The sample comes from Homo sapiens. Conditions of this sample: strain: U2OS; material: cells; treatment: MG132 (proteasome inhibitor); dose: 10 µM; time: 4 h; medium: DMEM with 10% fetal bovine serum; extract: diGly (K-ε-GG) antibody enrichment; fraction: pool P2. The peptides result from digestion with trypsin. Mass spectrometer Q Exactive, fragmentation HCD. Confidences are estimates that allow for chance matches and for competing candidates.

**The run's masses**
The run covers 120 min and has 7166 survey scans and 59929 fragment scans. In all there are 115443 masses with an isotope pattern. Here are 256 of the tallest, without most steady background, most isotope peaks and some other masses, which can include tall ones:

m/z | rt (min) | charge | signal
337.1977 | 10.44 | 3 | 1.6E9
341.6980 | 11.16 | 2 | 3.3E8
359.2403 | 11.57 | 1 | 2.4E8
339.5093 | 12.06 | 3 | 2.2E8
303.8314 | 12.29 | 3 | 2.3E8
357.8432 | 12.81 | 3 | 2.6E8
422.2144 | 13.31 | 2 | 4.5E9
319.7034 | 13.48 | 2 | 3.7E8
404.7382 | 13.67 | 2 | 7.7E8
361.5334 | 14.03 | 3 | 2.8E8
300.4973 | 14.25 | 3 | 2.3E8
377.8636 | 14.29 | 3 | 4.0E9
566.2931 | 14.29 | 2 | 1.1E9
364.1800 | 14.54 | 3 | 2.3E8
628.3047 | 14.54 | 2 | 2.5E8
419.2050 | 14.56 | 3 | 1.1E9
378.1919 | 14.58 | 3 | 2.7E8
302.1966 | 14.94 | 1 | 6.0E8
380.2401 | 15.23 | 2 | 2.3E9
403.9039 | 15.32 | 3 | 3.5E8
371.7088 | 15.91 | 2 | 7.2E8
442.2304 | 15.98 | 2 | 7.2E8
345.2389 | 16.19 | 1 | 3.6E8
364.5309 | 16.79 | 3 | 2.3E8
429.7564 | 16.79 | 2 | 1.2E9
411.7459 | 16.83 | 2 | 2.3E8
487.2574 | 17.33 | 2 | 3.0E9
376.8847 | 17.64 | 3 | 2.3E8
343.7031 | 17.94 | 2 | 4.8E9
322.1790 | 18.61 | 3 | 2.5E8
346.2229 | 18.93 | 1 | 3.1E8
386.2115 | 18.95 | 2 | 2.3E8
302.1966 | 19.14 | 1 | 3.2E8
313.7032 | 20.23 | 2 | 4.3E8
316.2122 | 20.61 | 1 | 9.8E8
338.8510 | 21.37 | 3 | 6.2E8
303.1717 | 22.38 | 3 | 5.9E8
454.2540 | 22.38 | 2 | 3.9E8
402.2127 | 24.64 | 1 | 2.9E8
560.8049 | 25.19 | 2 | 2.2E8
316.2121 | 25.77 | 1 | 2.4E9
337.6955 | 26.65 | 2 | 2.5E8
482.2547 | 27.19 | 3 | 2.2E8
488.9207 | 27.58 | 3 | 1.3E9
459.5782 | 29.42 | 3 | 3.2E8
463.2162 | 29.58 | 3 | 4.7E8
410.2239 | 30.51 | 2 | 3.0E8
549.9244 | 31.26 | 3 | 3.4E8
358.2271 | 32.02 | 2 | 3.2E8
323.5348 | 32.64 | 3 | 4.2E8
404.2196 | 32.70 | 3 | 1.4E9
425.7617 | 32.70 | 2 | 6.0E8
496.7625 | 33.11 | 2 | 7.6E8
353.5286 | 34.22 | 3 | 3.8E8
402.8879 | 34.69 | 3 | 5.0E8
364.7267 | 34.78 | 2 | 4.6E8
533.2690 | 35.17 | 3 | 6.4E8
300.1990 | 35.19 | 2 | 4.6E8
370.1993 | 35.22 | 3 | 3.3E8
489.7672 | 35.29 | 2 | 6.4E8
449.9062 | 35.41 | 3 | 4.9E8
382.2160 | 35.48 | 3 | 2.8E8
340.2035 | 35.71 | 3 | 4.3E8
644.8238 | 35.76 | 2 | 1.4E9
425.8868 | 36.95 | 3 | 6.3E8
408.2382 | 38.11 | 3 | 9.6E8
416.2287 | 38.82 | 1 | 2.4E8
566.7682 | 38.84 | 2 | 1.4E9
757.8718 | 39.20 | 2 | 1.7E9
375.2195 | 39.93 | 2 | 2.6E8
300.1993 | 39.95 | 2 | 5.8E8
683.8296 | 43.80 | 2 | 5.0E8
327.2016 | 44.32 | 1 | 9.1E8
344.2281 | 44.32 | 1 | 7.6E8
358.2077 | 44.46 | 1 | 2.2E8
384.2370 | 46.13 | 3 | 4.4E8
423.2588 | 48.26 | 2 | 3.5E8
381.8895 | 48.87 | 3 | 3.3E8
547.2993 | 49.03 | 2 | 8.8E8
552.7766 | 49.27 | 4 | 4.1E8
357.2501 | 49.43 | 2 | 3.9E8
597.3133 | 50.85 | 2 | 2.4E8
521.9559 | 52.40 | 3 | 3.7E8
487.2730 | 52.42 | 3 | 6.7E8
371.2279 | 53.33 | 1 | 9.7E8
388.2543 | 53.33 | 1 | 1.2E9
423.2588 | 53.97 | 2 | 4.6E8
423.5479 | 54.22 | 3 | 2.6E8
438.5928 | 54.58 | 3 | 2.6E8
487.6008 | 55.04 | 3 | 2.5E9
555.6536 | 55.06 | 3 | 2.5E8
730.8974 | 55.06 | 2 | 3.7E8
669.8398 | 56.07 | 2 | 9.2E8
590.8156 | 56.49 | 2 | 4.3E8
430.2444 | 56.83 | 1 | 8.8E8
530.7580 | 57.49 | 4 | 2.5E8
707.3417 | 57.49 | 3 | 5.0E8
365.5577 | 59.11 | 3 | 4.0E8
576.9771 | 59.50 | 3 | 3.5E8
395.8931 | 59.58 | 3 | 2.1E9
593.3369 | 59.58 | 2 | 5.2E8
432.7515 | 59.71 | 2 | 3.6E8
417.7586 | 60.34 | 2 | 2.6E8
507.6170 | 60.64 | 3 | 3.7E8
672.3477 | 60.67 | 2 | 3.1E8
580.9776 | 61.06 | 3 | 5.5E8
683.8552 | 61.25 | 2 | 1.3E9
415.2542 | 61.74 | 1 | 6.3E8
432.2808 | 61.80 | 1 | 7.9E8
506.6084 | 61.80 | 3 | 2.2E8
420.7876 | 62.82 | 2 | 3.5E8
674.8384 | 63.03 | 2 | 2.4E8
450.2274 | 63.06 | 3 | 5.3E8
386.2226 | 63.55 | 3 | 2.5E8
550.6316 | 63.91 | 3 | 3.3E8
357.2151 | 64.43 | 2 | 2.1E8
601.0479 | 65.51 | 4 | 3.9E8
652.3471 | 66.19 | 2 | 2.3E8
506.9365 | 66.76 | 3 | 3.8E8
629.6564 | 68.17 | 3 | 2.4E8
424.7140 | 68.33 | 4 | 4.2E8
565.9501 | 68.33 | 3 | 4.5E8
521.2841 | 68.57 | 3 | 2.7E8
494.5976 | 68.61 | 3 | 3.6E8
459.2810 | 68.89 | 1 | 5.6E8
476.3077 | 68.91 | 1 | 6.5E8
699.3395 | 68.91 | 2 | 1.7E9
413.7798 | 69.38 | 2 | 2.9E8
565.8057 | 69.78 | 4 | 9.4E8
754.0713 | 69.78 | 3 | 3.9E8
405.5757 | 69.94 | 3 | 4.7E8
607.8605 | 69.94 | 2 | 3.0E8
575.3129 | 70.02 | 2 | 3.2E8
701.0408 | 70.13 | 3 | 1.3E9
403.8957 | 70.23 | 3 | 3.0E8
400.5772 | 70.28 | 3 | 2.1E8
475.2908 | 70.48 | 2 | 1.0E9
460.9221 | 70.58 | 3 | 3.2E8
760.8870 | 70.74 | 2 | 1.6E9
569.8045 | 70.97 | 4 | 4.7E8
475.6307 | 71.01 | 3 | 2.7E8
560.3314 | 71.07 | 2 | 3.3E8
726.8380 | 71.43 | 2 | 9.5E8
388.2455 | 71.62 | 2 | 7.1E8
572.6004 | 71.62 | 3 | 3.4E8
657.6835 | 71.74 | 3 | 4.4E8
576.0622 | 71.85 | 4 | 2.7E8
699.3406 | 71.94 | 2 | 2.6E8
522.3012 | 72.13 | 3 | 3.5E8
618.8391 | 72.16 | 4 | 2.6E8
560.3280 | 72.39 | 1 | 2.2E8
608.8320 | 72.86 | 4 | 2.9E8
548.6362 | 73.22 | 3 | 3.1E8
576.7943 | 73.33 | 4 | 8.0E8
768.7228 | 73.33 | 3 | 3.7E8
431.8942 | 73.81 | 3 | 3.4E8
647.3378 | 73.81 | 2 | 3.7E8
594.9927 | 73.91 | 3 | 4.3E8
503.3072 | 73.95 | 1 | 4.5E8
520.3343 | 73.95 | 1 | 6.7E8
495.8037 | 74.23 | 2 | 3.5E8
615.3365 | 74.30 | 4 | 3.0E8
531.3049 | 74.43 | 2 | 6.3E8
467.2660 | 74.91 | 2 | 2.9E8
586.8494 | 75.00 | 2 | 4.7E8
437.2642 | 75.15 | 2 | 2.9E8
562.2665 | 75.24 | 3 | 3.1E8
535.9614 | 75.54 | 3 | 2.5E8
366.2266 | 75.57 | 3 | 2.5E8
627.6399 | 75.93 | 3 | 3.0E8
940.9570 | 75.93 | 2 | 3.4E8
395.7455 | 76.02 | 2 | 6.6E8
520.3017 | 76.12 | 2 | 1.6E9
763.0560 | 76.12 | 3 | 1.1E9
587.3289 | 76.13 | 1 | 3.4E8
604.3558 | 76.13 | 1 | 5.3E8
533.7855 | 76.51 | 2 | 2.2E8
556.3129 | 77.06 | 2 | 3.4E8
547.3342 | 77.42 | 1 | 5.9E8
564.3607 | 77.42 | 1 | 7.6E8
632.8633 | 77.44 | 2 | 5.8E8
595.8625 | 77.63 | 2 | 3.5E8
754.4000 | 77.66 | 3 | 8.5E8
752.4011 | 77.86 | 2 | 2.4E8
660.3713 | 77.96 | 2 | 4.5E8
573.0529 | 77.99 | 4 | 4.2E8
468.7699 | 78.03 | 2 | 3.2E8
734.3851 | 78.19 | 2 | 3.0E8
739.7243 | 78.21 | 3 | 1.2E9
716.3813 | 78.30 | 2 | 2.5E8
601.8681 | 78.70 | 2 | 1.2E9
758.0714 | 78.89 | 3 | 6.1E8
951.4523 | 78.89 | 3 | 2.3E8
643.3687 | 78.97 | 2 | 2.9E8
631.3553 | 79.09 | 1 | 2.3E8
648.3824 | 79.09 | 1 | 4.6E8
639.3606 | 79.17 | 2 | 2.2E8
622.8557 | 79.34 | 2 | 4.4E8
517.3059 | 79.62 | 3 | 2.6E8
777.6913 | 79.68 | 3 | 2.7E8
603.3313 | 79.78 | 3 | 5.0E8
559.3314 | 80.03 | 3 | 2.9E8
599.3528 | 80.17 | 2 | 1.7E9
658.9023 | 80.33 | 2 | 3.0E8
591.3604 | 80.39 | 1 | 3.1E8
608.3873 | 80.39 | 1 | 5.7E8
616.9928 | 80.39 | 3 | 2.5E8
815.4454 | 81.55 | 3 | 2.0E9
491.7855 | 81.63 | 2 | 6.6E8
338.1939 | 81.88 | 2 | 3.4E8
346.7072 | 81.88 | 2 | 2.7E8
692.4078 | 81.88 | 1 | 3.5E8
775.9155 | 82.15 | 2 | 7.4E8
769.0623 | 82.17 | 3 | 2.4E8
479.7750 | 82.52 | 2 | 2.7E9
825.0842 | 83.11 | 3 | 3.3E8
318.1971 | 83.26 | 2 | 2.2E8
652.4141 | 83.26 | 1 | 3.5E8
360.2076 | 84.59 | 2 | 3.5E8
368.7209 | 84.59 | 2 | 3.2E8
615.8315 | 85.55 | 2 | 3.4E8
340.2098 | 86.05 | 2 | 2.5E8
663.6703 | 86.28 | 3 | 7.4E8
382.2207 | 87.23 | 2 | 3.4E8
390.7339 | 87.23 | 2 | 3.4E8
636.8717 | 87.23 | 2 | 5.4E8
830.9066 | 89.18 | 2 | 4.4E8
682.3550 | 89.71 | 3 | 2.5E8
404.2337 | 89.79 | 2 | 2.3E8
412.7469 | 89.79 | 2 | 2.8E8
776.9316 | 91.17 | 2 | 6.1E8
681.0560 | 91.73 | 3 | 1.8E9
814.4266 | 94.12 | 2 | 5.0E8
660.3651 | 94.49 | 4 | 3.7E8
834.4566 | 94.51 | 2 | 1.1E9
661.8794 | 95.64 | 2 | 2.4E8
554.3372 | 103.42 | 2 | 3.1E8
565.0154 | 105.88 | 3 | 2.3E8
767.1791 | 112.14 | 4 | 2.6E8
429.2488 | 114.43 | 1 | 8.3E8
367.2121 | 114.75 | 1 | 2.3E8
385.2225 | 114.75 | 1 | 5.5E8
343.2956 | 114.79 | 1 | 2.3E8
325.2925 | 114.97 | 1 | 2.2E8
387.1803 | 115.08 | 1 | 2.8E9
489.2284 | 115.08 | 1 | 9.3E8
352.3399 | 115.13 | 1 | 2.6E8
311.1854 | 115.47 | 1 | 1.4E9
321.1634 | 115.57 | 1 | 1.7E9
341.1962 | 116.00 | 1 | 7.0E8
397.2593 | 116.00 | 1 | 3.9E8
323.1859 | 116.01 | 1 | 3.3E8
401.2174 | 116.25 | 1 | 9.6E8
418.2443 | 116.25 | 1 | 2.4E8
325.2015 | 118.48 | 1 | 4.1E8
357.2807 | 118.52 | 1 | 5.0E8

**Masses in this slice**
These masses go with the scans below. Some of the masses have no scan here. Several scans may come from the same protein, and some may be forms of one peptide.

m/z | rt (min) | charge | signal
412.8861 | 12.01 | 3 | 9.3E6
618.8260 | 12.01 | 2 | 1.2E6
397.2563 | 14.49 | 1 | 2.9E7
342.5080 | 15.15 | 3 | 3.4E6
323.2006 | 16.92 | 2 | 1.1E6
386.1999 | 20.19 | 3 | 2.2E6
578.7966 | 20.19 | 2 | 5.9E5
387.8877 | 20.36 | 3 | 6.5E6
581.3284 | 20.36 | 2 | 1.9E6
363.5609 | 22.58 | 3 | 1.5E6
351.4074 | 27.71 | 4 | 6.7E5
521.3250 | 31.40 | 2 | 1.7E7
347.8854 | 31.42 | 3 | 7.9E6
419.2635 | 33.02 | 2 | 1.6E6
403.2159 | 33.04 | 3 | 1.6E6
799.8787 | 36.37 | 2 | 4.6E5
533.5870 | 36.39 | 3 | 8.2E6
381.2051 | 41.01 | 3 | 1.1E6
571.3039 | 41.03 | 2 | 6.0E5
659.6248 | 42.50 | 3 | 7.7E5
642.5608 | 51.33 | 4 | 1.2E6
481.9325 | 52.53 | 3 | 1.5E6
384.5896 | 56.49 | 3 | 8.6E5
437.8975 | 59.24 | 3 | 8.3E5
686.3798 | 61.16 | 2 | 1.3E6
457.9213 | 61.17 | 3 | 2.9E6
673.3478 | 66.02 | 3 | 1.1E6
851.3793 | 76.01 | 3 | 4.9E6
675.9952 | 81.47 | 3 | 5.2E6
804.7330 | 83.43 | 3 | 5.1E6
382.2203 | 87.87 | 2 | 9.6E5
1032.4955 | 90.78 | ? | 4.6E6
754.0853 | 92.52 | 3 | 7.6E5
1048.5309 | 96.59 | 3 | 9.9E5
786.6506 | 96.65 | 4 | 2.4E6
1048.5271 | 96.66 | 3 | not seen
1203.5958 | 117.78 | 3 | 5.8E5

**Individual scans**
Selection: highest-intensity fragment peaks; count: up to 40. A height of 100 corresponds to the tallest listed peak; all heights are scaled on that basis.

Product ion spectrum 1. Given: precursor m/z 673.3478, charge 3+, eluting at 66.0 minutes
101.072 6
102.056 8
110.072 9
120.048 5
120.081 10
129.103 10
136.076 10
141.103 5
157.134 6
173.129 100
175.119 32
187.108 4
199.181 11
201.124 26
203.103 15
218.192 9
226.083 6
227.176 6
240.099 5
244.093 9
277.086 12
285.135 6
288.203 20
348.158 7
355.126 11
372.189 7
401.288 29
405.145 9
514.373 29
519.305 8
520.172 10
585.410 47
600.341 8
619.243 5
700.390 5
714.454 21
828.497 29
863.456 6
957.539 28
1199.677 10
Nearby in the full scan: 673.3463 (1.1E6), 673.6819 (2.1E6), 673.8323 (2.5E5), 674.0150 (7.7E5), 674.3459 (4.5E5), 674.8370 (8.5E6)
Proposed peptide: SLM[Oxidation]EQDVK[GG]ENEALLLR - 99%
Protein: Fermitin family homolog 2 (FERMT2, Q96AC1)
Matched peaks:
175.119: y1
288.203: y2
401.288: y3
514.373: y4
585.410: y5
714.454: y6
828.497: y7
957.539: y8
1199.677: y9
600.341: y9^2
201.124: b2
348.158: b3
173.129: a2
199.181: LL-CO internal
227.176: LL internal
244.093: QD internal
277.086: M[Oxidation]E internal
372.189: K[GG]E internal
405.145: M[Oxidation]EQ internal
520.172: M[Oxidation]EQD internal
101.072: imm. Q
102.056: imm. E

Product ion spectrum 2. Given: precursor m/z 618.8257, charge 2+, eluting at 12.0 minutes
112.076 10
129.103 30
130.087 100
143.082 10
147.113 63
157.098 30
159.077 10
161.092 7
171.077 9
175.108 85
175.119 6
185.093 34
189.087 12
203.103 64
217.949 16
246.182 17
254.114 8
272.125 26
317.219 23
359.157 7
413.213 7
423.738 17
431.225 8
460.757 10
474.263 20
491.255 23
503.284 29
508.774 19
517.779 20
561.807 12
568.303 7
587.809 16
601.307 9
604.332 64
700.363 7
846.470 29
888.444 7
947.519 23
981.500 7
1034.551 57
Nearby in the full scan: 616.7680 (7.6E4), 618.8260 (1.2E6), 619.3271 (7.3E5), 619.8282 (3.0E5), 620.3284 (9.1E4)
Proposed peptide: TTSTK[GG]TGEAVK - 99%
Protein: Scavenger receptor class A member 3 (SCARA3, Q6AZY7)
Matched peaks:
147.113: y1
246.182: y2
317.219: y3
503.284: y5
604.332: y6
846.470: y7
423.738: y7^2
947.519: y8
474.263: y8^2
1034.551: y9
517.779: y9^2
568.303: y10^2
203.103: b2
129.103: y1-H2O
130.087: y1-NH3
508.774: y9-H2O^2
185.093: b2-H2O
272.125: b3-H2O
175.108: a2
159.077: TG internal
161.092: TS-CO internal
171.077: TS-H2O internal
189.087: TS internal
359.157: TGEA internal
413.213: STK[GG]-H2O internal
431.225: STK[GG] internal

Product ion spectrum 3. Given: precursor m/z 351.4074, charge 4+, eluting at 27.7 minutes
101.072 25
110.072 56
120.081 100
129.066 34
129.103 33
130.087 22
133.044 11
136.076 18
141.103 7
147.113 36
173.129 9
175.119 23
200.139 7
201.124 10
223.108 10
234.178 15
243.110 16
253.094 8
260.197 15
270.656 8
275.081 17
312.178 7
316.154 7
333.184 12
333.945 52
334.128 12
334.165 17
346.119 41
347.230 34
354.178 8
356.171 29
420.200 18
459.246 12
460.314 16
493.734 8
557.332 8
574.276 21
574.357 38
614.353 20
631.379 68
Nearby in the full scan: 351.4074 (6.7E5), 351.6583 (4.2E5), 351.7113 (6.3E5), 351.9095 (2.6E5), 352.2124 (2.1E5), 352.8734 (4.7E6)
Proposed peptide: C[Carbamidomethyl]NAAFGAHDFHR - 99%
Protein: E3 ubiquitin-protein ligase BRE1B (RNF40, O75150)
Matched peaks:
175.119: y1
312.178: y2
459.246: y3
574.276: y4
356.171: y5^2
420.200: y7^2
493.734: y8^2
275.081: b2
346.119: b3
133.044: a1
110.072: imm. H
120.081: imm. F

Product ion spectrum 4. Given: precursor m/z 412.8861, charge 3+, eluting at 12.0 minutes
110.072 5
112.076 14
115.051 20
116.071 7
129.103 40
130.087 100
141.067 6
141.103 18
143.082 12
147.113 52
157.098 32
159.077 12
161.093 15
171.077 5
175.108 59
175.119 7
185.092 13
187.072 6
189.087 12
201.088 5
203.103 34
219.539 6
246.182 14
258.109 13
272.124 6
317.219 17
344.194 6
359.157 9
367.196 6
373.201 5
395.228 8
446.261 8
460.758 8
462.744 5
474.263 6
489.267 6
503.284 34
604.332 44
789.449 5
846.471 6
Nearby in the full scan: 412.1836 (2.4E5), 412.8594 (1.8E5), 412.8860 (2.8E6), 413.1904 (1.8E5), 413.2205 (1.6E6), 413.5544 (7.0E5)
Same neutral mass as scan 2, at another charge and at about the same time. Recurring here: scan 2's b2, y1, y2, y3, y5, y6, y7 and y8^2.
Proposed peptide: TTSTK[GG]TGEAVK - 99%
Protein: Scavenger receptor class A member 3 (SCARA3, Q6AZY7)
Matched peaks:
147.113: y1
246.182: y2
317.219: y3
446.261: y4
503.284: y5
604.332: y6
846.471: y7
474.263: y8^2
203.103: b2
129.103: y1-H2O
130.087: y1-NH3
185.092: b2-H2O
272.124: b3-H2O
175.108: a2
141.067: TG-H2O internal
159.077: TG internal
161.093: TS-CO internal
171.077: TS-H2O internal
187.072: GE internal
189.087: TS internal
201.088: EA internal
258.109: GEA internal
344.194: TK[GG] internal
359.157: TGEA internal

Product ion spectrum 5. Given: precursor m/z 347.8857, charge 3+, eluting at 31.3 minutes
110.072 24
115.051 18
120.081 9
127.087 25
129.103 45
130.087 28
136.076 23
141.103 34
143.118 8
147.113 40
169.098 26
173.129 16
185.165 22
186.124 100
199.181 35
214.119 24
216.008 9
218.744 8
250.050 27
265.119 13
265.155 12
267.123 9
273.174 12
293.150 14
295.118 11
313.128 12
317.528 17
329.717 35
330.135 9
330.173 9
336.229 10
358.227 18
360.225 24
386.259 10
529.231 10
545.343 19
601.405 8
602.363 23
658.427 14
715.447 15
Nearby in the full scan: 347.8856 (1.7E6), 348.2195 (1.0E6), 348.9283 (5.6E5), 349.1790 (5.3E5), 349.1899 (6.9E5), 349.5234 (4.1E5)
Proposed peptide: NVLLK[GG]NVK - 99%
Protein: Serine/threonine-protein kinase Sgk1 (SGK1, O00141) (or a close relative)
Matched peaks:
147.113: y1
360.225: y3
602.363: y4
715.447: y5
358.227: y5^2
214.119: b2
129.103: y1-H2O
130.087: y1-NH3
186.124: a2

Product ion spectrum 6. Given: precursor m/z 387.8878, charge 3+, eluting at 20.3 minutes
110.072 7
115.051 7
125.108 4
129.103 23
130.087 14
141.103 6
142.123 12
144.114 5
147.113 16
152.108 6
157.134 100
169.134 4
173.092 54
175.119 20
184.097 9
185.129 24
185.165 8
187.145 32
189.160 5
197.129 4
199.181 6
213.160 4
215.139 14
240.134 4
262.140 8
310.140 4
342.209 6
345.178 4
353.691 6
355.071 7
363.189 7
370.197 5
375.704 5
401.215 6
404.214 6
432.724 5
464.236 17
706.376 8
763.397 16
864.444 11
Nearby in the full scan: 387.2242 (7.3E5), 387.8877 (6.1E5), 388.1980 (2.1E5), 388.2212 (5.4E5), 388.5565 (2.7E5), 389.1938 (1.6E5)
Proposed peptide: AILTGK[GG]TTDK - 99%
Protein: Peroxisome proliferator-activated receptor gamma (PPARG, P37231)
Matched peaks:
147.113: y1
262.140: y2
363.189: y3
464.236: y4
706.376: y5
353.691: y5^2
763.397: y6
864.444: y7
432.724: y7^2
185.129: b2
129.103: y1-H2O
130.087: y1-NH3
345.178: y3-H2O
173.092: y3-H2O^2
157.134: a2
187.145: LT-CO internal
197.129: LT-H2O internal
215.139: LT internal
401.215: TGK[GG] internal

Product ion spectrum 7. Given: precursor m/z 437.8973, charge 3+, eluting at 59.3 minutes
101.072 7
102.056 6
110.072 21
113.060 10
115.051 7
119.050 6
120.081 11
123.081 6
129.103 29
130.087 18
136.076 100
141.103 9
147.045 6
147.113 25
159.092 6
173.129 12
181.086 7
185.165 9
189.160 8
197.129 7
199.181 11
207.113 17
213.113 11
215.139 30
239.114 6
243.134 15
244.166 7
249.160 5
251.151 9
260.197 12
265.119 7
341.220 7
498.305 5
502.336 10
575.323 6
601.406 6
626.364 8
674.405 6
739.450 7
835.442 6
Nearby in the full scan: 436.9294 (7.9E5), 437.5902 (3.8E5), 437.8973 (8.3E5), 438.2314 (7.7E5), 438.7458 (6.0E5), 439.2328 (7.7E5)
Proposed peptide: YAK[GG]LM[Oxidation]EWLK - 99%
Protein: Exocyst complex component 1 (EXOC1, Q9NV70)
Matched peaks:
147.113: y1
260.197: y2
575.323: y4
835.442: y6
129.103: y1-H2O
130.087: y1-NH3
207.113: a2
102.056: imm. E
136.076: imm. Y
159.092: imm. W

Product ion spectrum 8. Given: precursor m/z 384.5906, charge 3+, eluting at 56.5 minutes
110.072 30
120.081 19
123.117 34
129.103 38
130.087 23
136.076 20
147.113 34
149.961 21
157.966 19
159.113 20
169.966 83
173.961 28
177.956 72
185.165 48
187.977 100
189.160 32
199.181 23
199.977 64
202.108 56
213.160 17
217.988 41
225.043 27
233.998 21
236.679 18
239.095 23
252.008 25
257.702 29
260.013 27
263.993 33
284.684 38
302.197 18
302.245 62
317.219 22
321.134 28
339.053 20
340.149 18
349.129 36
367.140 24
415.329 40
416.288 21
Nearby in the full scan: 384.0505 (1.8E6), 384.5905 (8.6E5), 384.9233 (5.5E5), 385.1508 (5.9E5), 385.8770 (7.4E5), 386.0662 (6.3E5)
Proposed peptide: LLK[GG]PAVVGIK - 85%; or something unlisted - 15%
Protein: Voltage-dependent calcium channel subunit alpha-2/delta-1 (CACNA2D1, P54289)
Matched peaks:
147.113: y1
317.219: y3
159.113: y3^2
416.288: y4
129.103: y1-H2O
130.087: y1-NH3
199.181: a2

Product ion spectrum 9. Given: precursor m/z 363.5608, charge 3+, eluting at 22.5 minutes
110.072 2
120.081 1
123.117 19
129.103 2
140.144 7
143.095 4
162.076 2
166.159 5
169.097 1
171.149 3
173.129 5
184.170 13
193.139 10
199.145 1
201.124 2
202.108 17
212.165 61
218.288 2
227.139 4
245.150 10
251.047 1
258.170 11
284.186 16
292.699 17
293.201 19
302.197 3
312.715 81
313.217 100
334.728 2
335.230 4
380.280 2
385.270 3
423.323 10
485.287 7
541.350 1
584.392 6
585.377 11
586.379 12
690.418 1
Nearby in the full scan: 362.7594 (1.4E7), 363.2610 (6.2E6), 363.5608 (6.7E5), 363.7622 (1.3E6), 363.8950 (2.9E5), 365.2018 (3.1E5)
Proposed peptide: VVTVVTTK[GG]K - 70%; or VVTVVTTKK[GG] - 20%
Protein: Probable ATP-dependent RNA helicase DDX46 (DDX46, Q7L014)
Matched peaks under the best match:
690.418: y5
199.145: b2
129.103: y1-H2O
171.149: a2

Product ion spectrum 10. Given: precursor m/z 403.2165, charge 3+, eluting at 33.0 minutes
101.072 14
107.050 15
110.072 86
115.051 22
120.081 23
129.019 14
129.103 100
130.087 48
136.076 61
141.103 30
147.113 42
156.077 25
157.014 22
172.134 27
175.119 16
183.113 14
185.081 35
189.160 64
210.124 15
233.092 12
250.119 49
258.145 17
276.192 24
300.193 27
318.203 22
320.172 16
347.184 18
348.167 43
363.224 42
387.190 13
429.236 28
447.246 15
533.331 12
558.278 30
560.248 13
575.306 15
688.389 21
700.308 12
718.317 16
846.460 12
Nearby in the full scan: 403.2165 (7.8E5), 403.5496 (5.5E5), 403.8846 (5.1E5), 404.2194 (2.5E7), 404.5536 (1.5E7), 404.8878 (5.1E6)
Proposed peptide: unidentified

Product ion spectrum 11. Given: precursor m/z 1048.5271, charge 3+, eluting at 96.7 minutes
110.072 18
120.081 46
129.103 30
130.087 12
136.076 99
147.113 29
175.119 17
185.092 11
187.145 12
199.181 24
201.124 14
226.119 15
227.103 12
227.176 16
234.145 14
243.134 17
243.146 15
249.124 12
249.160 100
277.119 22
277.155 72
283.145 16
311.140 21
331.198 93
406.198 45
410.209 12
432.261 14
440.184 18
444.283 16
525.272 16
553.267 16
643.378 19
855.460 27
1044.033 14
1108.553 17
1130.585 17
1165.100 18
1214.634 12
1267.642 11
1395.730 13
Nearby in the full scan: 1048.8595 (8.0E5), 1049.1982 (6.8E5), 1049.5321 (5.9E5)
Proposed peptide: YLEFYVLESK[GG]LTEFHGAFPDAQLPSK - 99%
Protein: Sorting nexin-14 (SNX14, Q9Y5W7)
Matched peaks:
147.113: y1
234.145: y2
331.198: y3
444.283: y4
643.378: y6
855.460: y8
1130.585: y11
1267.642: y12
1044.033: y18^2
1108.553: y19^2
1165.100: y20^2
1214.634: y21^2
277.155: b2
406.198: b3
553.267: b4
129.103: y1-H2O
130.087: y1-NH3
249.160: a2
525.272: a4
185.092: PS internal
243.134: LE internal
249.124: EF-CO internal
277.119: EF internal
283.145: FY-CO internal
311.140: FY internal
410.209: FYV internal
440.184: EFY internal
110.072: imm. H
120.081: imm. F
136.076: imm. Y

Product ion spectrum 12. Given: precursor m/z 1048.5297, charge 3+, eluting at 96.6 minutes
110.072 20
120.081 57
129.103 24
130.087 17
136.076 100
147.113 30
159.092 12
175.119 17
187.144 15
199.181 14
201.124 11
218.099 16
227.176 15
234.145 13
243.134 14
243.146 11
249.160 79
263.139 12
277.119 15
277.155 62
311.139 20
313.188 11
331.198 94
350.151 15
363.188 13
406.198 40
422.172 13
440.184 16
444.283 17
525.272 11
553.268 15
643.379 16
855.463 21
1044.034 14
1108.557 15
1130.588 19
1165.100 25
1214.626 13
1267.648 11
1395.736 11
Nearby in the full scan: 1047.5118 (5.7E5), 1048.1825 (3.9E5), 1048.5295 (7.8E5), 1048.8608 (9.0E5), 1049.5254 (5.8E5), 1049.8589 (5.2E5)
Same precursor as scan 11 and at about the same time. Shared peaks include scan 11's y6, y8, y11, y12, y18^2, y19^2, y20^2 and y21^2.
Proposed peptide: YLEFYVLESK[GG]LTEFHGAFPDAQLPSK - 99%
Protein: Sorting nexin-14 (SNX14, Q9Y5W7)
Matched peaks:
147.113: y1
234.145: y2
331.198: y3
444.283: y4
643.379: y6
855.463: y8
1130.588: y11
1267.648: y12
1044.034: y18^2
1108.557: y19^2
1165.100: y20^2
1214.626: y21^2
277.155: b2
406.198: b3
553.268: b4
129.103: y1-H2O
130.087: y1-NH3
313.188: y3-H2O
249.160: a2
525.272: a4
243.134: LE internal
263.139: YV internal
277.119: EF internal
311.139: FY internal
422.172: EFY-H2O internal
440.184: EFY internal
110.072: imm. H
120.081: imm. F
136.076: imm. Y

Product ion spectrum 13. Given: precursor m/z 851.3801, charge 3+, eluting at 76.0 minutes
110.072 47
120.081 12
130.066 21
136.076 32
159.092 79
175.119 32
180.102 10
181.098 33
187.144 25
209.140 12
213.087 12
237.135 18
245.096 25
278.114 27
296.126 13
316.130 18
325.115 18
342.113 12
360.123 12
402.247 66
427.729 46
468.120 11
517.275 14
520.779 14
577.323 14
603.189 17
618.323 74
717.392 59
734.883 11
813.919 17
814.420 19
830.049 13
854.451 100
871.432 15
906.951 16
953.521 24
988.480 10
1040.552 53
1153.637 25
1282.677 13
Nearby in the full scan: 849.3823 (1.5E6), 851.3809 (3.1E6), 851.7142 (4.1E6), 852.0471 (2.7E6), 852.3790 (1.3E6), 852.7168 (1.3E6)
Proposed peptide: M[Oxidation]PDGC[Carbamidomethyl]YADGTWELSVHVTDLNR - 99%
Protein: Fermitin family homolog 2 (FERMT2, Q96AC1)
Matched peaks:
175.119: y1
402.247: y3
517.275: y4
618.323: y5
717.392: y6
854.451: y7
427.729: y7^2
953.521: y8
1040.552: y9
520.779: y9^2
1153.637: y10
577.323: y10^2
1282.677: y11
734.883: y12^2
813.919: y14^2
871.432: y15^2
906.951: y16^2
988.480: y17^2
245.096: b2
360.123: b3
181.098: b2-CH4SO
296.126: b3-CH4SO
342.113: b3-H2O
830.049: parent-CH4SO^3
209.140: VH-CO internal
213.087: PD internal
237.135: VH internal
316.130: WE internal
110.072: imm. H
136.076: imm. Y
159.092: imm. W
814.420: y14^2 13C

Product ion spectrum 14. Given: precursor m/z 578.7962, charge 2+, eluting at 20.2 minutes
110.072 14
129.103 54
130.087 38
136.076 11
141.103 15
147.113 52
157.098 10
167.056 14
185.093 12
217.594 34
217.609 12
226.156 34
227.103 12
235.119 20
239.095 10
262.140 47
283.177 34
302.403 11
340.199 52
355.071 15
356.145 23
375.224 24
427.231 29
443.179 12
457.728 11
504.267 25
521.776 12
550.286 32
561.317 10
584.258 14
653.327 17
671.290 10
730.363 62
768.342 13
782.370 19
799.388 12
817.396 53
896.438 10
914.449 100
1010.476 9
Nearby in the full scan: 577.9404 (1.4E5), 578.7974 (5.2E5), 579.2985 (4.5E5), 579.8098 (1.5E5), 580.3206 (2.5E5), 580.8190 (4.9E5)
Proposed peptide: K[GG]PSPEELDK - 99%
Protein: Ubiquitin-associated domain-containing protein 1 (UBAC1, Q9BSL1)
Matched peaks:
147.113: y1
262.140: y2
375.224: y3
504.267: y4
730.363: y6
817.396: y7
914.449: y8
457.728: y8^2
340.199: b2
427.231: b3
653.327: b5
782.370: b6
1010.476: b8
129.103: y1-H2O
130.087: y1-NH3
799.388: y7-H2O
896.438: y8-H2O
157.098: PS-CO internal
185.093: PS internal
227.103: PE internal
356.145: PEE internal
443.179: SPEE internal
584.258: PEELD internal

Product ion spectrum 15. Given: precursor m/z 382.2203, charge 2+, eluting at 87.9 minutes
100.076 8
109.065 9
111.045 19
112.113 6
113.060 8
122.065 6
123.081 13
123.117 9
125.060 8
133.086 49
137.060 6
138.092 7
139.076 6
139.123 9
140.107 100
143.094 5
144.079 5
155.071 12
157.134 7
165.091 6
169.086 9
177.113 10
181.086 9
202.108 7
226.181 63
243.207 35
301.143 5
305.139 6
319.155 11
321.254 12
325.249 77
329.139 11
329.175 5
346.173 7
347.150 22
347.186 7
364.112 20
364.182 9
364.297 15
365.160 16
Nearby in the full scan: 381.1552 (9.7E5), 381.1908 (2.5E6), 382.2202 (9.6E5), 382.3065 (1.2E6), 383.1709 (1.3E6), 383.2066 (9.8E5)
Proposed peptide: no reliable match

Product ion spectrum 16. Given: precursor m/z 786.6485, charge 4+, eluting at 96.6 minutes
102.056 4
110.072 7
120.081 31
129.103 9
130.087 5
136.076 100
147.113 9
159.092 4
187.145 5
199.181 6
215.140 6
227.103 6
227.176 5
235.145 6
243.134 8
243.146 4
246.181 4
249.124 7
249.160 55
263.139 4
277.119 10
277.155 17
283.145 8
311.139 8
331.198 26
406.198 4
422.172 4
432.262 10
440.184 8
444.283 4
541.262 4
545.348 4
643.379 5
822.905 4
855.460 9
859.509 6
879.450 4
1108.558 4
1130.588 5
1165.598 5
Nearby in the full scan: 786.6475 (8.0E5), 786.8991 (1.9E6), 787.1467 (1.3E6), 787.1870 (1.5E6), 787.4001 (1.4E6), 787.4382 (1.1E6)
Same neutral mass as scan 12, at another charge and at about the same time. Recurring here: that scan's b3, y1, y3, y4, y6, y8, y11 and y19^2.
Proposed peptide: YLEFYVLESK[GG]LTEFHGAFPDAQLPSK - 90%
Protein: Sorting nexin-14 (SNX14, Q9Y5W7)
Matched peaks:
147.113: y1
331.198: y3
444.283: y4
643.379: y6
855.460: y8
1130.588: y11
822.905: y15^2
879.450: y16^2
1108.558: y19^2
277.155: b2
406.198: b3
129.103: y1-H2O
130.087: y1-NH3
249.160: a2
187.145: LT-CO internal
215.140: LT internal
235.145: YV-CO internal
243.134: LE internal
249.124: EF-CO internal
263.139: YV internal
277.119: EF internal
283.145: FY-CO internal
311.139: FY internal
422.172: EFY-H2O internal
440.184: EFY internal
102.056: imm. E
110.072: imm. H
120.081: imm. F
136.076: imm. Y

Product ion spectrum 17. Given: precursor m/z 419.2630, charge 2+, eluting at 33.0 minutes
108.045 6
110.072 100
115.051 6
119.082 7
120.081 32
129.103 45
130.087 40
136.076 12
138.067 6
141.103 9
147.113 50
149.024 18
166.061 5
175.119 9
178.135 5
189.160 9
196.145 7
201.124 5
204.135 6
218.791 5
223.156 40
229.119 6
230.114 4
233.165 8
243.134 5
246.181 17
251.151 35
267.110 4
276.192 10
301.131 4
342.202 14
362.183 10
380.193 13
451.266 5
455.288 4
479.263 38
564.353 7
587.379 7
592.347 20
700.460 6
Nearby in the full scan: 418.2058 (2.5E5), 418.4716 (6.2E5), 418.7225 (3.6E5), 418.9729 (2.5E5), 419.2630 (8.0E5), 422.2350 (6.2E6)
Proposed peptide: HIEVIVK - 99%
Protein: Sorting nexin-14 (SNX14, Q9Y5W7)
Matched peaks:
147.113: y1
246.181: y2
587.379: y5
700.460: y6
251.151: b2
380.193: b3
479.263: b4
592.347: b5
129.103: y1-H2O
130.087: y1-NH3
362.183: b3-H2O
223.156: a2
451.266: a4
564.353: a5
201.124: EV-CO internal
229.119: EV internal
243.134: IE internal
342.202: IEV internal
455.288: IEVI internal
110.072: imm. H

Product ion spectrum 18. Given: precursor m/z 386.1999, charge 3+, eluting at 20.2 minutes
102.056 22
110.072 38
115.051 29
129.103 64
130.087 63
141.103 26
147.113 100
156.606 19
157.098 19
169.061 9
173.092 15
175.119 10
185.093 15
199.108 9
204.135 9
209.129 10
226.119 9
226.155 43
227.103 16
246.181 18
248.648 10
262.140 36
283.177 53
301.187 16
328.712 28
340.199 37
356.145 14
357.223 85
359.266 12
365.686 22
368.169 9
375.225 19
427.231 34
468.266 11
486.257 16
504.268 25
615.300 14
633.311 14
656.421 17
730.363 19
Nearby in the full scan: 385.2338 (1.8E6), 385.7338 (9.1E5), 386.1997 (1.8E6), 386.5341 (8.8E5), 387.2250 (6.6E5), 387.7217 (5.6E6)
Same neutral mass as scan 14, in a different charge state and at about the same time. The peaks in common include scan 14's b2, b3, y1, y2, y3, y4 and y6.
Proposed peptide: K[GG]PSPEELDK - 99%
Protein: Ubiquitin-associated domain-containing protein 1 (UBAC1, Q9BSL1)
Matched peaks:
147.113: y1
262.140: y2
375.225: y3
504.268: y4
633.311: y5
730.363: y6
365.686: y6^2
340.199: b2
427.231: b3
129.103: y1-H2O
130.087: y1-NH3
486.257: y4-H2O
615.300: y5-H2O
356.145: PEE internal
102.056: imm. E

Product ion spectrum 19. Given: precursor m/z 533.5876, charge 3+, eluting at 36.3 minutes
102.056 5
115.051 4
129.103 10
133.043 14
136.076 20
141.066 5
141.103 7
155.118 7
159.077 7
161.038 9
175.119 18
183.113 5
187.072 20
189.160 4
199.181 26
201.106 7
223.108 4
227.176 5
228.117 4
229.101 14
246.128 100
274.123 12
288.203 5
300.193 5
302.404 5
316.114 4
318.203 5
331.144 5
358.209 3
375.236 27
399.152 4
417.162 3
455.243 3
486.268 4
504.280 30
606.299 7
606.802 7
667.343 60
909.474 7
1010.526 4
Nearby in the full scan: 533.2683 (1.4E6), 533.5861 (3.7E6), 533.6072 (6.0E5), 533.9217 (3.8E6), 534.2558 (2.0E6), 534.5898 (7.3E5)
Proposed peptide: C[Carbamidomethyl]IGEETK[GG]YESIR - 99%
Protein: Sorting nexin-14 (SNX14, Q9Y5W7)
Matched peaks:
175.119: y1
288.203: y2
375.236: y3
504.280: y4
667.343: y5
909.474: y6
455.243: y6^2
1010.526: y7
274.123: b2
331.144: b3
358.209: y3-NH3
486.268: y4-H2O
133.043: a1
246.128: a2
159.077: GE-CO internal
187.072: GE internal
316.114: GEE internal
417.162: GEET internal
102.056: imm. E
136.076: imm. Y

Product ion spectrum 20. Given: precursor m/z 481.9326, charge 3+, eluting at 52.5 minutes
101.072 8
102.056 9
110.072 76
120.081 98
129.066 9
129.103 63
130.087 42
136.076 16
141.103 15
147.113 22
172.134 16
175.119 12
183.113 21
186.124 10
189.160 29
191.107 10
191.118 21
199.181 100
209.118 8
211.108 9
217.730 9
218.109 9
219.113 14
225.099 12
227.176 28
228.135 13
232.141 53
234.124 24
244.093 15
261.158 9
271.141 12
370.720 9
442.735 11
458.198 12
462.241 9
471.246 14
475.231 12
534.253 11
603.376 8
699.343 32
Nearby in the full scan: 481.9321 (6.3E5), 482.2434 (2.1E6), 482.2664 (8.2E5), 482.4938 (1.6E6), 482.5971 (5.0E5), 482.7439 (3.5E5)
Proposed peptide: AGDVIK[GG]VLDASNK - 90%
Protein: Rho guanine nucleotide exchange factor 9 (ARHGEF9, O43307)
Matched peaks:
147.113: y1
261.158: y2
534.253: y5
129.066: b2
244.093: b3
129.103: y1-H2O
130.087: y1-NH3
101.072: a2

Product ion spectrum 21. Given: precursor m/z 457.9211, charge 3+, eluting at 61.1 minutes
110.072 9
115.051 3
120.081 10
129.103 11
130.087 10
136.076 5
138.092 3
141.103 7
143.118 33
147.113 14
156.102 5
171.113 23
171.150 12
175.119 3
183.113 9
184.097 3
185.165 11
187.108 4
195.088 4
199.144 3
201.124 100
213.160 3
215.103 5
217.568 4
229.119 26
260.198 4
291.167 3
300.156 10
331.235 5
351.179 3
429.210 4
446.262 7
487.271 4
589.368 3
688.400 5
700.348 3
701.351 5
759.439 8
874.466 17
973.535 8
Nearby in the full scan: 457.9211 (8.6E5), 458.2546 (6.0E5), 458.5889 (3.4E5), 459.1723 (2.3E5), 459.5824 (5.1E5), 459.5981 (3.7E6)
Proposed peptide: DLAVVDAK[GG]DAIK - 99%
Protein: Exocyst complex component 1 (EXOC1, Q9NV70)
Matched peaks:
147.113: y1
260.198: y2
331.235: y3
446.262: y4
688.400: y5
759.439: y6
874.466: y7
973.535: y8
487.271: y8^2
229.119: b2
300.156: b3
129.103: y1-H2O
130.087: y1-NH3
201.124: a2
143.118: AV-CO internal
171.113: AV internal
171.150: VV-CO internal
187.108: VD-CO internal
199.144: VV internal
215.103: VD internal
429.210: DAK[GG] internal

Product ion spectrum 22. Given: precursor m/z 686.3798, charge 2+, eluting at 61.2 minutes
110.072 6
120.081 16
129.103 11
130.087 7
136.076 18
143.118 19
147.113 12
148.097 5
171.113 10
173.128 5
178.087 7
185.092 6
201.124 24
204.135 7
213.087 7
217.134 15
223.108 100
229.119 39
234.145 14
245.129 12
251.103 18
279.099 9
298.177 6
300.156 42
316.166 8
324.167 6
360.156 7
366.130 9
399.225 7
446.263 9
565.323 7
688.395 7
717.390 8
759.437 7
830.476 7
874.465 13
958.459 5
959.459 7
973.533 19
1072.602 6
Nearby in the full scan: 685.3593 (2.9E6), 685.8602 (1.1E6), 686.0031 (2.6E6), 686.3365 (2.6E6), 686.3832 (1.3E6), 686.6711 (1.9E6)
Same neutral mass as scan 21, in a different charge state and at about the same time. Recurring here: that scan's b2, b3, y1, y4, y5, y6, y7 and y8.
Proposed peptide: DLAVVDAK[GG]DAIK - 99%
Protein: Exocyst complex component 1 (EXOC1, Q9NV70)
Matched peaks:
147.113: y1
446.263: y4
688.395: y5
759.437: y6
874.465: y7
973.533: y8
1072.602: y9
229.119: b2
300.156: b3
399.225: b4
129.103: y1-H2O
130.087: y1-NH3
201.124: a2

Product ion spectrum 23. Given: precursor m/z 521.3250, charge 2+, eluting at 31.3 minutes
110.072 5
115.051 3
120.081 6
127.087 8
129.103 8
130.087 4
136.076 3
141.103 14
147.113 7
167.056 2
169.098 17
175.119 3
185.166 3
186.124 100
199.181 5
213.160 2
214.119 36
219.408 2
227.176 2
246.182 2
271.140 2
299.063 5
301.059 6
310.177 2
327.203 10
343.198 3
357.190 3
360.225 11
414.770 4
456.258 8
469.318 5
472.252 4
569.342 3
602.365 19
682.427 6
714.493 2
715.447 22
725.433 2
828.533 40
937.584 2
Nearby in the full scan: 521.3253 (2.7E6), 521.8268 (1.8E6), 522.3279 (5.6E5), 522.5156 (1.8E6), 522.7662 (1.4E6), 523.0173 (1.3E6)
The same neutral mass as scan 5, in a different charge state and at about the same time. Recurring here: scan 5's b2, y1, y3, y4 and y5.
Proposed peptide: NVLLK[GG]NVK - 99%
Protein: Serine/threonine-protein kinase Sgk1 (SGK1, O00141) (or a close relative)
Matched peaks:
147.113: y1
246.182: y2
360.225: y3
602.365: y4
715.447: y5
828.533: y6
414.770: y6^2
214.119: b2
327.203: b3
682.427: b5
129.103: y1-H2O
130.087: y1-NH3
343.198: y3-NH3
310.177: b3-NH3
186.124: a2
185.166: VL-CO internal
199.181: LL-CO internal
213.160: VL internal
227.176: LL internal
357.190: K[GG]N internal
456.258: K[GG]NV internal
469.318: LLK[GG] internal
569.342: LK[GG]NV internal

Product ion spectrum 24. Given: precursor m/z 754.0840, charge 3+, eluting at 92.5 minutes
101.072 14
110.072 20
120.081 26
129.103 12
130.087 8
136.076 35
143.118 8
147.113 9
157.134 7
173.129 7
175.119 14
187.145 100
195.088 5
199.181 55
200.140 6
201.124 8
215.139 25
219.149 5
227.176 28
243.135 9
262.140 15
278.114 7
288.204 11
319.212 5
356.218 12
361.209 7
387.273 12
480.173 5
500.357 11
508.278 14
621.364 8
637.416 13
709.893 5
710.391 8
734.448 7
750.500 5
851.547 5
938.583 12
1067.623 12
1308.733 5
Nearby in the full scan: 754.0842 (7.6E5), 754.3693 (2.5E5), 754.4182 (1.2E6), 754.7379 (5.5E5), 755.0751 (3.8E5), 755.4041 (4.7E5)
Proposed peptide: LLELLGHYQESGSVIIFVDK - 90%
Protein: Probable ATP-dependent RNA helicase DDX46 (DDX46, Q7L014)
Matched peaks:
147.113: y1
262.140: y2
361.209: y3
508.278: y4
621.364: y5
734.448: y6
227.176: b2
356.218: b3
129.103: y1-H2O
130.087: y1-NH3
199.181: a2
195.088: GH internal
215.139: LE-CO internal
243.135: LE internal
101.072: imm. Q
110.072: imm. H
120.081: imm. F
136.076: imm. Y

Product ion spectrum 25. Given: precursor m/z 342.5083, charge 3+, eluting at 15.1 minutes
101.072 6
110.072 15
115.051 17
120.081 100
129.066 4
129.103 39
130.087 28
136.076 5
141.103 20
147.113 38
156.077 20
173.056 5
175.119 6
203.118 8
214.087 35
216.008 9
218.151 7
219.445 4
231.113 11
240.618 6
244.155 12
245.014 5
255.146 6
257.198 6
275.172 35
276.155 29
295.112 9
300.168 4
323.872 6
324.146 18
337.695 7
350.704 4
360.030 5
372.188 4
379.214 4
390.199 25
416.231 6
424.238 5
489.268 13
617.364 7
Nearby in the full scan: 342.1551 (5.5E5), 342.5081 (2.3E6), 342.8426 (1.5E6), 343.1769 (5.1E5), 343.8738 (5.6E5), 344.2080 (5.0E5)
Proposed peptide: FM[Oxidation]K[GG]VDGAK - 98%
Protein: Prolyl endopeptidase (PREP, P48147)
Matched peaks:
147.113: y1
218.151: y2
275.172: y3
390.199: y4
489.268: y5
295.112: b2
129.103: y1-H2O
130.087: y1-NH3
372.188: y4-H2O
231.113: b2-CH4SO
101.072: GA-CO internal
129.066: GA internal
173.056: DG internal
120.081: imm. F

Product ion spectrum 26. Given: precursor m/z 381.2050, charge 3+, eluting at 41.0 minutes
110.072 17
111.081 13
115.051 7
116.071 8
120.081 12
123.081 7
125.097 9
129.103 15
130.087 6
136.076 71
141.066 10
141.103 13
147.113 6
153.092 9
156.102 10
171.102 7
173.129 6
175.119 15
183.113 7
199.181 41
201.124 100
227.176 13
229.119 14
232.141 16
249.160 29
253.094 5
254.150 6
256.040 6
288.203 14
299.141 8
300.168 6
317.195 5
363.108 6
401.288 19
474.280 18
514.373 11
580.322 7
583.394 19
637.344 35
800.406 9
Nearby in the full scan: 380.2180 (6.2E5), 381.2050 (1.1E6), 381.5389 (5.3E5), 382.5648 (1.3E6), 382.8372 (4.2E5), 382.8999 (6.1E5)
Proposed peptide: DILYYK[GG]GR - 99%
Protein: Rho guanine nucleotide exchange factor 9 (ARHGEF9, O43307)
Matched peaks:
175.119: y1
232.141: y2
474.280: y3
637.344: y4
800.406: y5
229.119: b2
201.124: a2
199.181: IL-CO internal
227.176: IL internal
300.168: K[GG]G internal
136.076: imm. Y

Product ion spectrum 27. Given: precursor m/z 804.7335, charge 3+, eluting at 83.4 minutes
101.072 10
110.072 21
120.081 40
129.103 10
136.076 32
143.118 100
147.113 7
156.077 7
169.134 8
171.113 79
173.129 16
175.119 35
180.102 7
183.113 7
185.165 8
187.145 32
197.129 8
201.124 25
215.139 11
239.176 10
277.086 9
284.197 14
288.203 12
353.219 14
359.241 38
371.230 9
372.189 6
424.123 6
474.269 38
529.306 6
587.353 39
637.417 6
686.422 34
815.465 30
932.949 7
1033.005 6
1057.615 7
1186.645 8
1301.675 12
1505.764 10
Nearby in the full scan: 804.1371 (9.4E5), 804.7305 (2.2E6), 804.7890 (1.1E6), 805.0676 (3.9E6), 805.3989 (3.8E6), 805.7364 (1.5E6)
Proposed peptide: AVISLM[Oxidation]EM[Oxidation]GFDEK[GG]EVIDALR - 99%
Protein: Ubiquitin-associated domain-containing protein 1 (UBAC1, Q9BSL1)
Matched peaks:
175.119: y1
288.203: y2
359.241: y3
474.269: y4
587.353: y5
686.422: y6
815.465: y7
529.306: y8^2
1186.645: y9
1301.675: y10
1505.764: y12
171.113: b2
284.197: b3
371.230: b4
353.219: b4-H2O
143.118: a2
173.129: IS-CO internal
183.113: IS-H2O internal
201.124: IS internal
277.086: M[Oxidation]E internal
372.189: EK[GG] internal
424.123: M[Oxidation]EM[Oxidation] internal
120.081: imm. F

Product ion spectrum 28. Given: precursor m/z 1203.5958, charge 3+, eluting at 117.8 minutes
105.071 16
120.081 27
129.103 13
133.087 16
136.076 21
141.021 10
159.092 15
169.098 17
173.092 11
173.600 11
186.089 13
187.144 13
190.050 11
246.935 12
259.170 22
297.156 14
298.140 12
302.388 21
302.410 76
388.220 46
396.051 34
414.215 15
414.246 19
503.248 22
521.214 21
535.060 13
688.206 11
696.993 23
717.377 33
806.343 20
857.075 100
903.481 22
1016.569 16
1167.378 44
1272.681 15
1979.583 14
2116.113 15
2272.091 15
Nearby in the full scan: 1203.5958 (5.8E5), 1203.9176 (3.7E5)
Proposed peptide: not identified

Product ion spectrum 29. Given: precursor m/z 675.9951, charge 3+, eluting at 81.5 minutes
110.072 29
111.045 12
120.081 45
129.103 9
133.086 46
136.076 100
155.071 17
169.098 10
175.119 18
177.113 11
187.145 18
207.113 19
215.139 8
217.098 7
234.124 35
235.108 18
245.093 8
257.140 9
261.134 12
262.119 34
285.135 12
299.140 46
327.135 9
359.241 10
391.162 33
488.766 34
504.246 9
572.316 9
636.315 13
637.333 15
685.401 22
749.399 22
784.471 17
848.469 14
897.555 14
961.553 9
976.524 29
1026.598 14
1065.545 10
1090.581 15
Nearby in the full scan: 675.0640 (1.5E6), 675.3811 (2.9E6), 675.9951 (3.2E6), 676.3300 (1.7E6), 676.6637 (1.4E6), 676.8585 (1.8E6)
Proposed peptide: YYSFFDLNPK[GG]YDAIR - 90%
Protein: Fermitin family homolog 2 (FERMT2, Q96AC1)
Matched peaks:
175.119: y1
359.241: y3
637.333: y5
976.524: y7
488.766: y7^2
327.135: b2
299.140: a2
120.081: imm. F
136.076: imm. Y
Likely interfering peptide: NFELVINLSM[Oxidation]R (2+, m/z 676.35): b2 262.119, b3 391.162, b4 504.246, y5 636.315, y6 749.399, y7 848.469, y8 961.553

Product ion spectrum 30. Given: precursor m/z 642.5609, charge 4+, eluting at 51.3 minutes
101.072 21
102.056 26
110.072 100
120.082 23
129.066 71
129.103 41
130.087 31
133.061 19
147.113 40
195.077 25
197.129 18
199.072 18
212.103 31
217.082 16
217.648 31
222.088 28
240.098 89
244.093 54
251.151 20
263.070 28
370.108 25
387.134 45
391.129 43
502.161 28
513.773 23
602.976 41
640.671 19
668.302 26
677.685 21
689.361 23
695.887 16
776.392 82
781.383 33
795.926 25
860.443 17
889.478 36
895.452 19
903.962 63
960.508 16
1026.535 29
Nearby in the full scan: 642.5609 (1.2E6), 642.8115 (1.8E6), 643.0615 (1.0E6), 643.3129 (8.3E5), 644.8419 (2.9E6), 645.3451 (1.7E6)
Proposed peptide: EQM[Oxidation]DQISESNHLIHLSNTNNVK - 90%
Protein: Exocyst complex component 1 (EXOC1, Q9NV70)
Matched peaks:
147.113: y1
689.361: y6
776.392: y7
889.478: y8
1026.535: y9
513.773: y9^2
795.926: y14^2
860.443: y15^2
903.962: y16^2
602.976: y16^3
960.508: y17^2
640.671: y17^3
129.103: y1-H2O
130.087: y1-NH3
895.452: y16-NH3^2
240.098: b2-H2O
387.134: b3-H2O
502.161: b4-H2O
102.056: a1
199.072: SE-H2O internal
217.082: SE internal
244.093: DQ internal
251.151: HL internal
263.070: M[Oxidation]D internal
391.129: QM[Oxidation]D internal
101.072: imm. Q
110.072: imm. H

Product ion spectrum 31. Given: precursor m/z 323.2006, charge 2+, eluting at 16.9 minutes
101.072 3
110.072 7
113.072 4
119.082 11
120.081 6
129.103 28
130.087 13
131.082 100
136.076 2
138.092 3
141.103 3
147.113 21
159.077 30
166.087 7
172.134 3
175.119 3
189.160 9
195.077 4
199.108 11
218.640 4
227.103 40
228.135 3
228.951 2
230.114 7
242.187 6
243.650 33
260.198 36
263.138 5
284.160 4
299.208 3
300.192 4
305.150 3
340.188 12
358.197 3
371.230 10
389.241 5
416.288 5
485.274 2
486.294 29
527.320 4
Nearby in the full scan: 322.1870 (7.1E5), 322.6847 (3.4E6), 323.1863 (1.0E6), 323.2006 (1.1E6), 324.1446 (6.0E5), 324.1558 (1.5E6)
Proposed peptide: unidentified

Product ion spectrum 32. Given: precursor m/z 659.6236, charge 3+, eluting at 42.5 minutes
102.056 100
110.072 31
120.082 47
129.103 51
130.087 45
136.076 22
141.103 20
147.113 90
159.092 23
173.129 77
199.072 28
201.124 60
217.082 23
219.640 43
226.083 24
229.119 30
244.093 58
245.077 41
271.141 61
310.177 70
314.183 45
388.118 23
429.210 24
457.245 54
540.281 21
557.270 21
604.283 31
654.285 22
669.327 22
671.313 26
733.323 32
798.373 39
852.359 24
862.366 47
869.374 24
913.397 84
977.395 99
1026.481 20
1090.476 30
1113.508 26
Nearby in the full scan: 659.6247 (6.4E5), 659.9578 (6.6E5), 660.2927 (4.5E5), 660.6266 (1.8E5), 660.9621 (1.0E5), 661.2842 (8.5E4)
Proposed peptide: AK[GG]DQNESLDEEM[Oxidation]FYK - 99%
Protein: Fermitin family homolog 2 (FERMT2, Q96AC1)
Matched peaks:
147.113: y1
310.177: y2
457.245: y3
604.283: y4
733.323: y5
862.366: y6
977.395: y7
1090.476: y8
314.183: b2
429.210: b3
557.270: b4
671.313: b5
129.103: y1-H2O
130.087: y1-NH3
540.281: y4-CH4SO
669.327: y5-CH4SO
798.373: y6-CH4SO
913.397: y7-CH4SO
1026.481: y8-CH4SO
1113.508: y9-CH4SO
654.285: b5-NH3
869.374: b7-H2O
173.129: SL-CO internal
199.072: ES-H2O internal
201.124: SL internal
217.082: ES internal
229.119: LD internal
244.093: DQ internal
245.077: DE internal
102.056: imm. E
120.082: imm. F
136.076: imm. Y

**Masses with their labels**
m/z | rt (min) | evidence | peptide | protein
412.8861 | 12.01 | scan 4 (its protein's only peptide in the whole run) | TTSTK[GG]TGEAVK | SCARA3 (rests on one peptide)
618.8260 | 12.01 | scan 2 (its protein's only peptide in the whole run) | TTSTK[GG]TGEAVK | SCARA3 (rests on one peptide)
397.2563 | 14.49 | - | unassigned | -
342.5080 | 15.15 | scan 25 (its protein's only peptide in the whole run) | FM[Oxidation]K[GG]VDGAK | PREP (rests on one peptide)
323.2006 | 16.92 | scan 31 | unassigned | -
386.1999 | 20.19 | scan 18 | K[GG]PSPEELDK | UBAC1
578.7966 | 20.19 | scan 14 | K[GG]PSPEELDK | UBAC1
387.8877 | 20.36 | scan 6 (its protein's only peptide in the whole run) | AILTGK[GG]TTDK | PPARG (rests on one peptide)
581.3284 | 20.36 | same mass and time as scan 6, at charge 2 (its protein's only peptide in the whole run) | AILTGK[GG]TTDK | PPARG (rests on one peptide)
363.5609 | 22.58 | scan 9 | VVTVVTTK[GG]K (site uncertain) | DDX46
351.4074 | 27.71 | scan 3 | C[Carbamidomethyl]NAAFGAHDFHR | RNF40
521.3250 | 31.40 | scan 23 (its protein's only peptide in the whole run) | NVLLK[GG]NVK | SGK1 (or a close relative) (rests on one peptide)
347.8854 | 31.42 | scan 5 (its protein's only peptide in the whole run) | NVLLK[GG]NVK | SGK1 (or a close relative) (rests on one peptide)
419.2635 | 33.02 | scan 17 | HIEVIVK | SNX14
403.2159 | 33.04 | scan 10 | unassigned | -
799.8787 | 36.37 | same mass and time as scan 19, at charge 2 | C[Carbamidomethyl]IGEETK[GG]YESIR | SNX14
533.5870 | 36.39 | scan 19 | C[Carbamidomethyl]IGEETK[GG]YESIR | SNX14
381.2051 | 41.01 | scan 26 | DILYYK[GG]GR | ARHGEF9
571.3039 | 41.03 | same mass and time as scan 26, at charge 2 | DILYYK[GG]GR | ARHGEF9
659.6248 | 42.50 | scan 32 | AK[GG]DQNESLDEEM[Oxidation]FYK | FERMT2
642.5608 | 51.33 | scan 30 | EQM[Oxidation]DQISESNHLIHLSNTNNVK | EXOC1
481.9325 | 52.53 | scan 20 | AGDVIK[GG]VLDASNK | ARHGEF9
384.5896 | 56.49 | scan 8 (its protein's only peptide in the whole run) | LLK[GG]PAVVGIK | CACNA2D1 (rests on one peptide)
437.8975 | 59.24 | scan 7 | YAK[GG]LM[Oxidation]EWLK | EXOC1
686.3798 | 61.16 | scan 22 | DLAVVDAK[GG]DAIK | EXOC1
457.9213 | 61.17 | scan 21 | DLAVVDAK[GG]DAIK | EXOC1
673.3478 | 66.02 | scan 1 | SLM[Oxidation]EQDVK[GG]ENEALLLR | FERMT2
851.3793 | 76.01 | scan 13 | M[Oxidation]PDGC[Carbamidomethyl]YADGTWELSVHVTDLNR | FERMT2
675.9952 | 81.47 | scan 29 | YYSFFDLNPK[GG]YDAIR | FERMT2
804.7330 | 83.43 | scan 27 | AVISLM[Oxidation]EM[Oxidation]GFDEK[GG]EVIDALR | UBAC1
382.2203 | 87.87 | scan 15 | unassigned | -
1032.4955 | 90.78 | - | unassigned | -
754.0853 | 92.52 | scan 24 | LLELLGHYQESGSVIIFVDK | DDX46
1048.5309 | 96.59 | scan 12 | YLEFYVLESK[GG]LTEFHGAFPDAQLPSK | SNX14
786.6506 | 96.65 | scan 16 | YLEFYVLESK[GG]LTEFHGAFPDAQLPSK | SNX14
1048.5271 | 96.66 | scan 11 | YLEFYVLESK[GG]LTEFHGAFPDAQLPSK | SNX14
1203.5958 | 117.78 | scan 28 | unassigned | -

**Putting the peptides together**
- Scans 1, 13, 29 and 32: 4 peptides of Fermitin family homolog 2 (FERMT2, Q96AC1). These scans cover residues 8-29, 258-273, 276-290 and 660-674 of its 680 residues.
- Scans 7, 21, 22 and 30: 3 peptides of Exocyst complex component 1 (EXOC1, Q9NV70). These scans cover residues 74-85, 247-268 and 388-396 of its 894 residues.
- Scans 9 and 24: 2 peptides of Probable ATP-dependent RNA helicase DDX46 (DDX46, Q7L014). These scans cover residues 264-272 and 609-628 of its 1031 residues.
- Scans 11, 12, 16, 17 and 19: 3 peptides of Sorting nexin-14 (SNX14, Q9Y5W7). These scans cover residues 201-207, 617-642 and 890-901 of its 946 residues.
- Scans 14, 18 and 27: 2 peptides of Ubiquitin-associated domain-containing protein 1 (UBAC1, Q9BSL1). These scans cover residues 293-312 and 330-338 of its 405 residues.
- Scans 20 and 26: 2 peptides of Rho guanine nucleotide exchange factor 9 (ARHGEF9, O43307). These scans cover residues 31-43 and 358-365 of its 516 residues.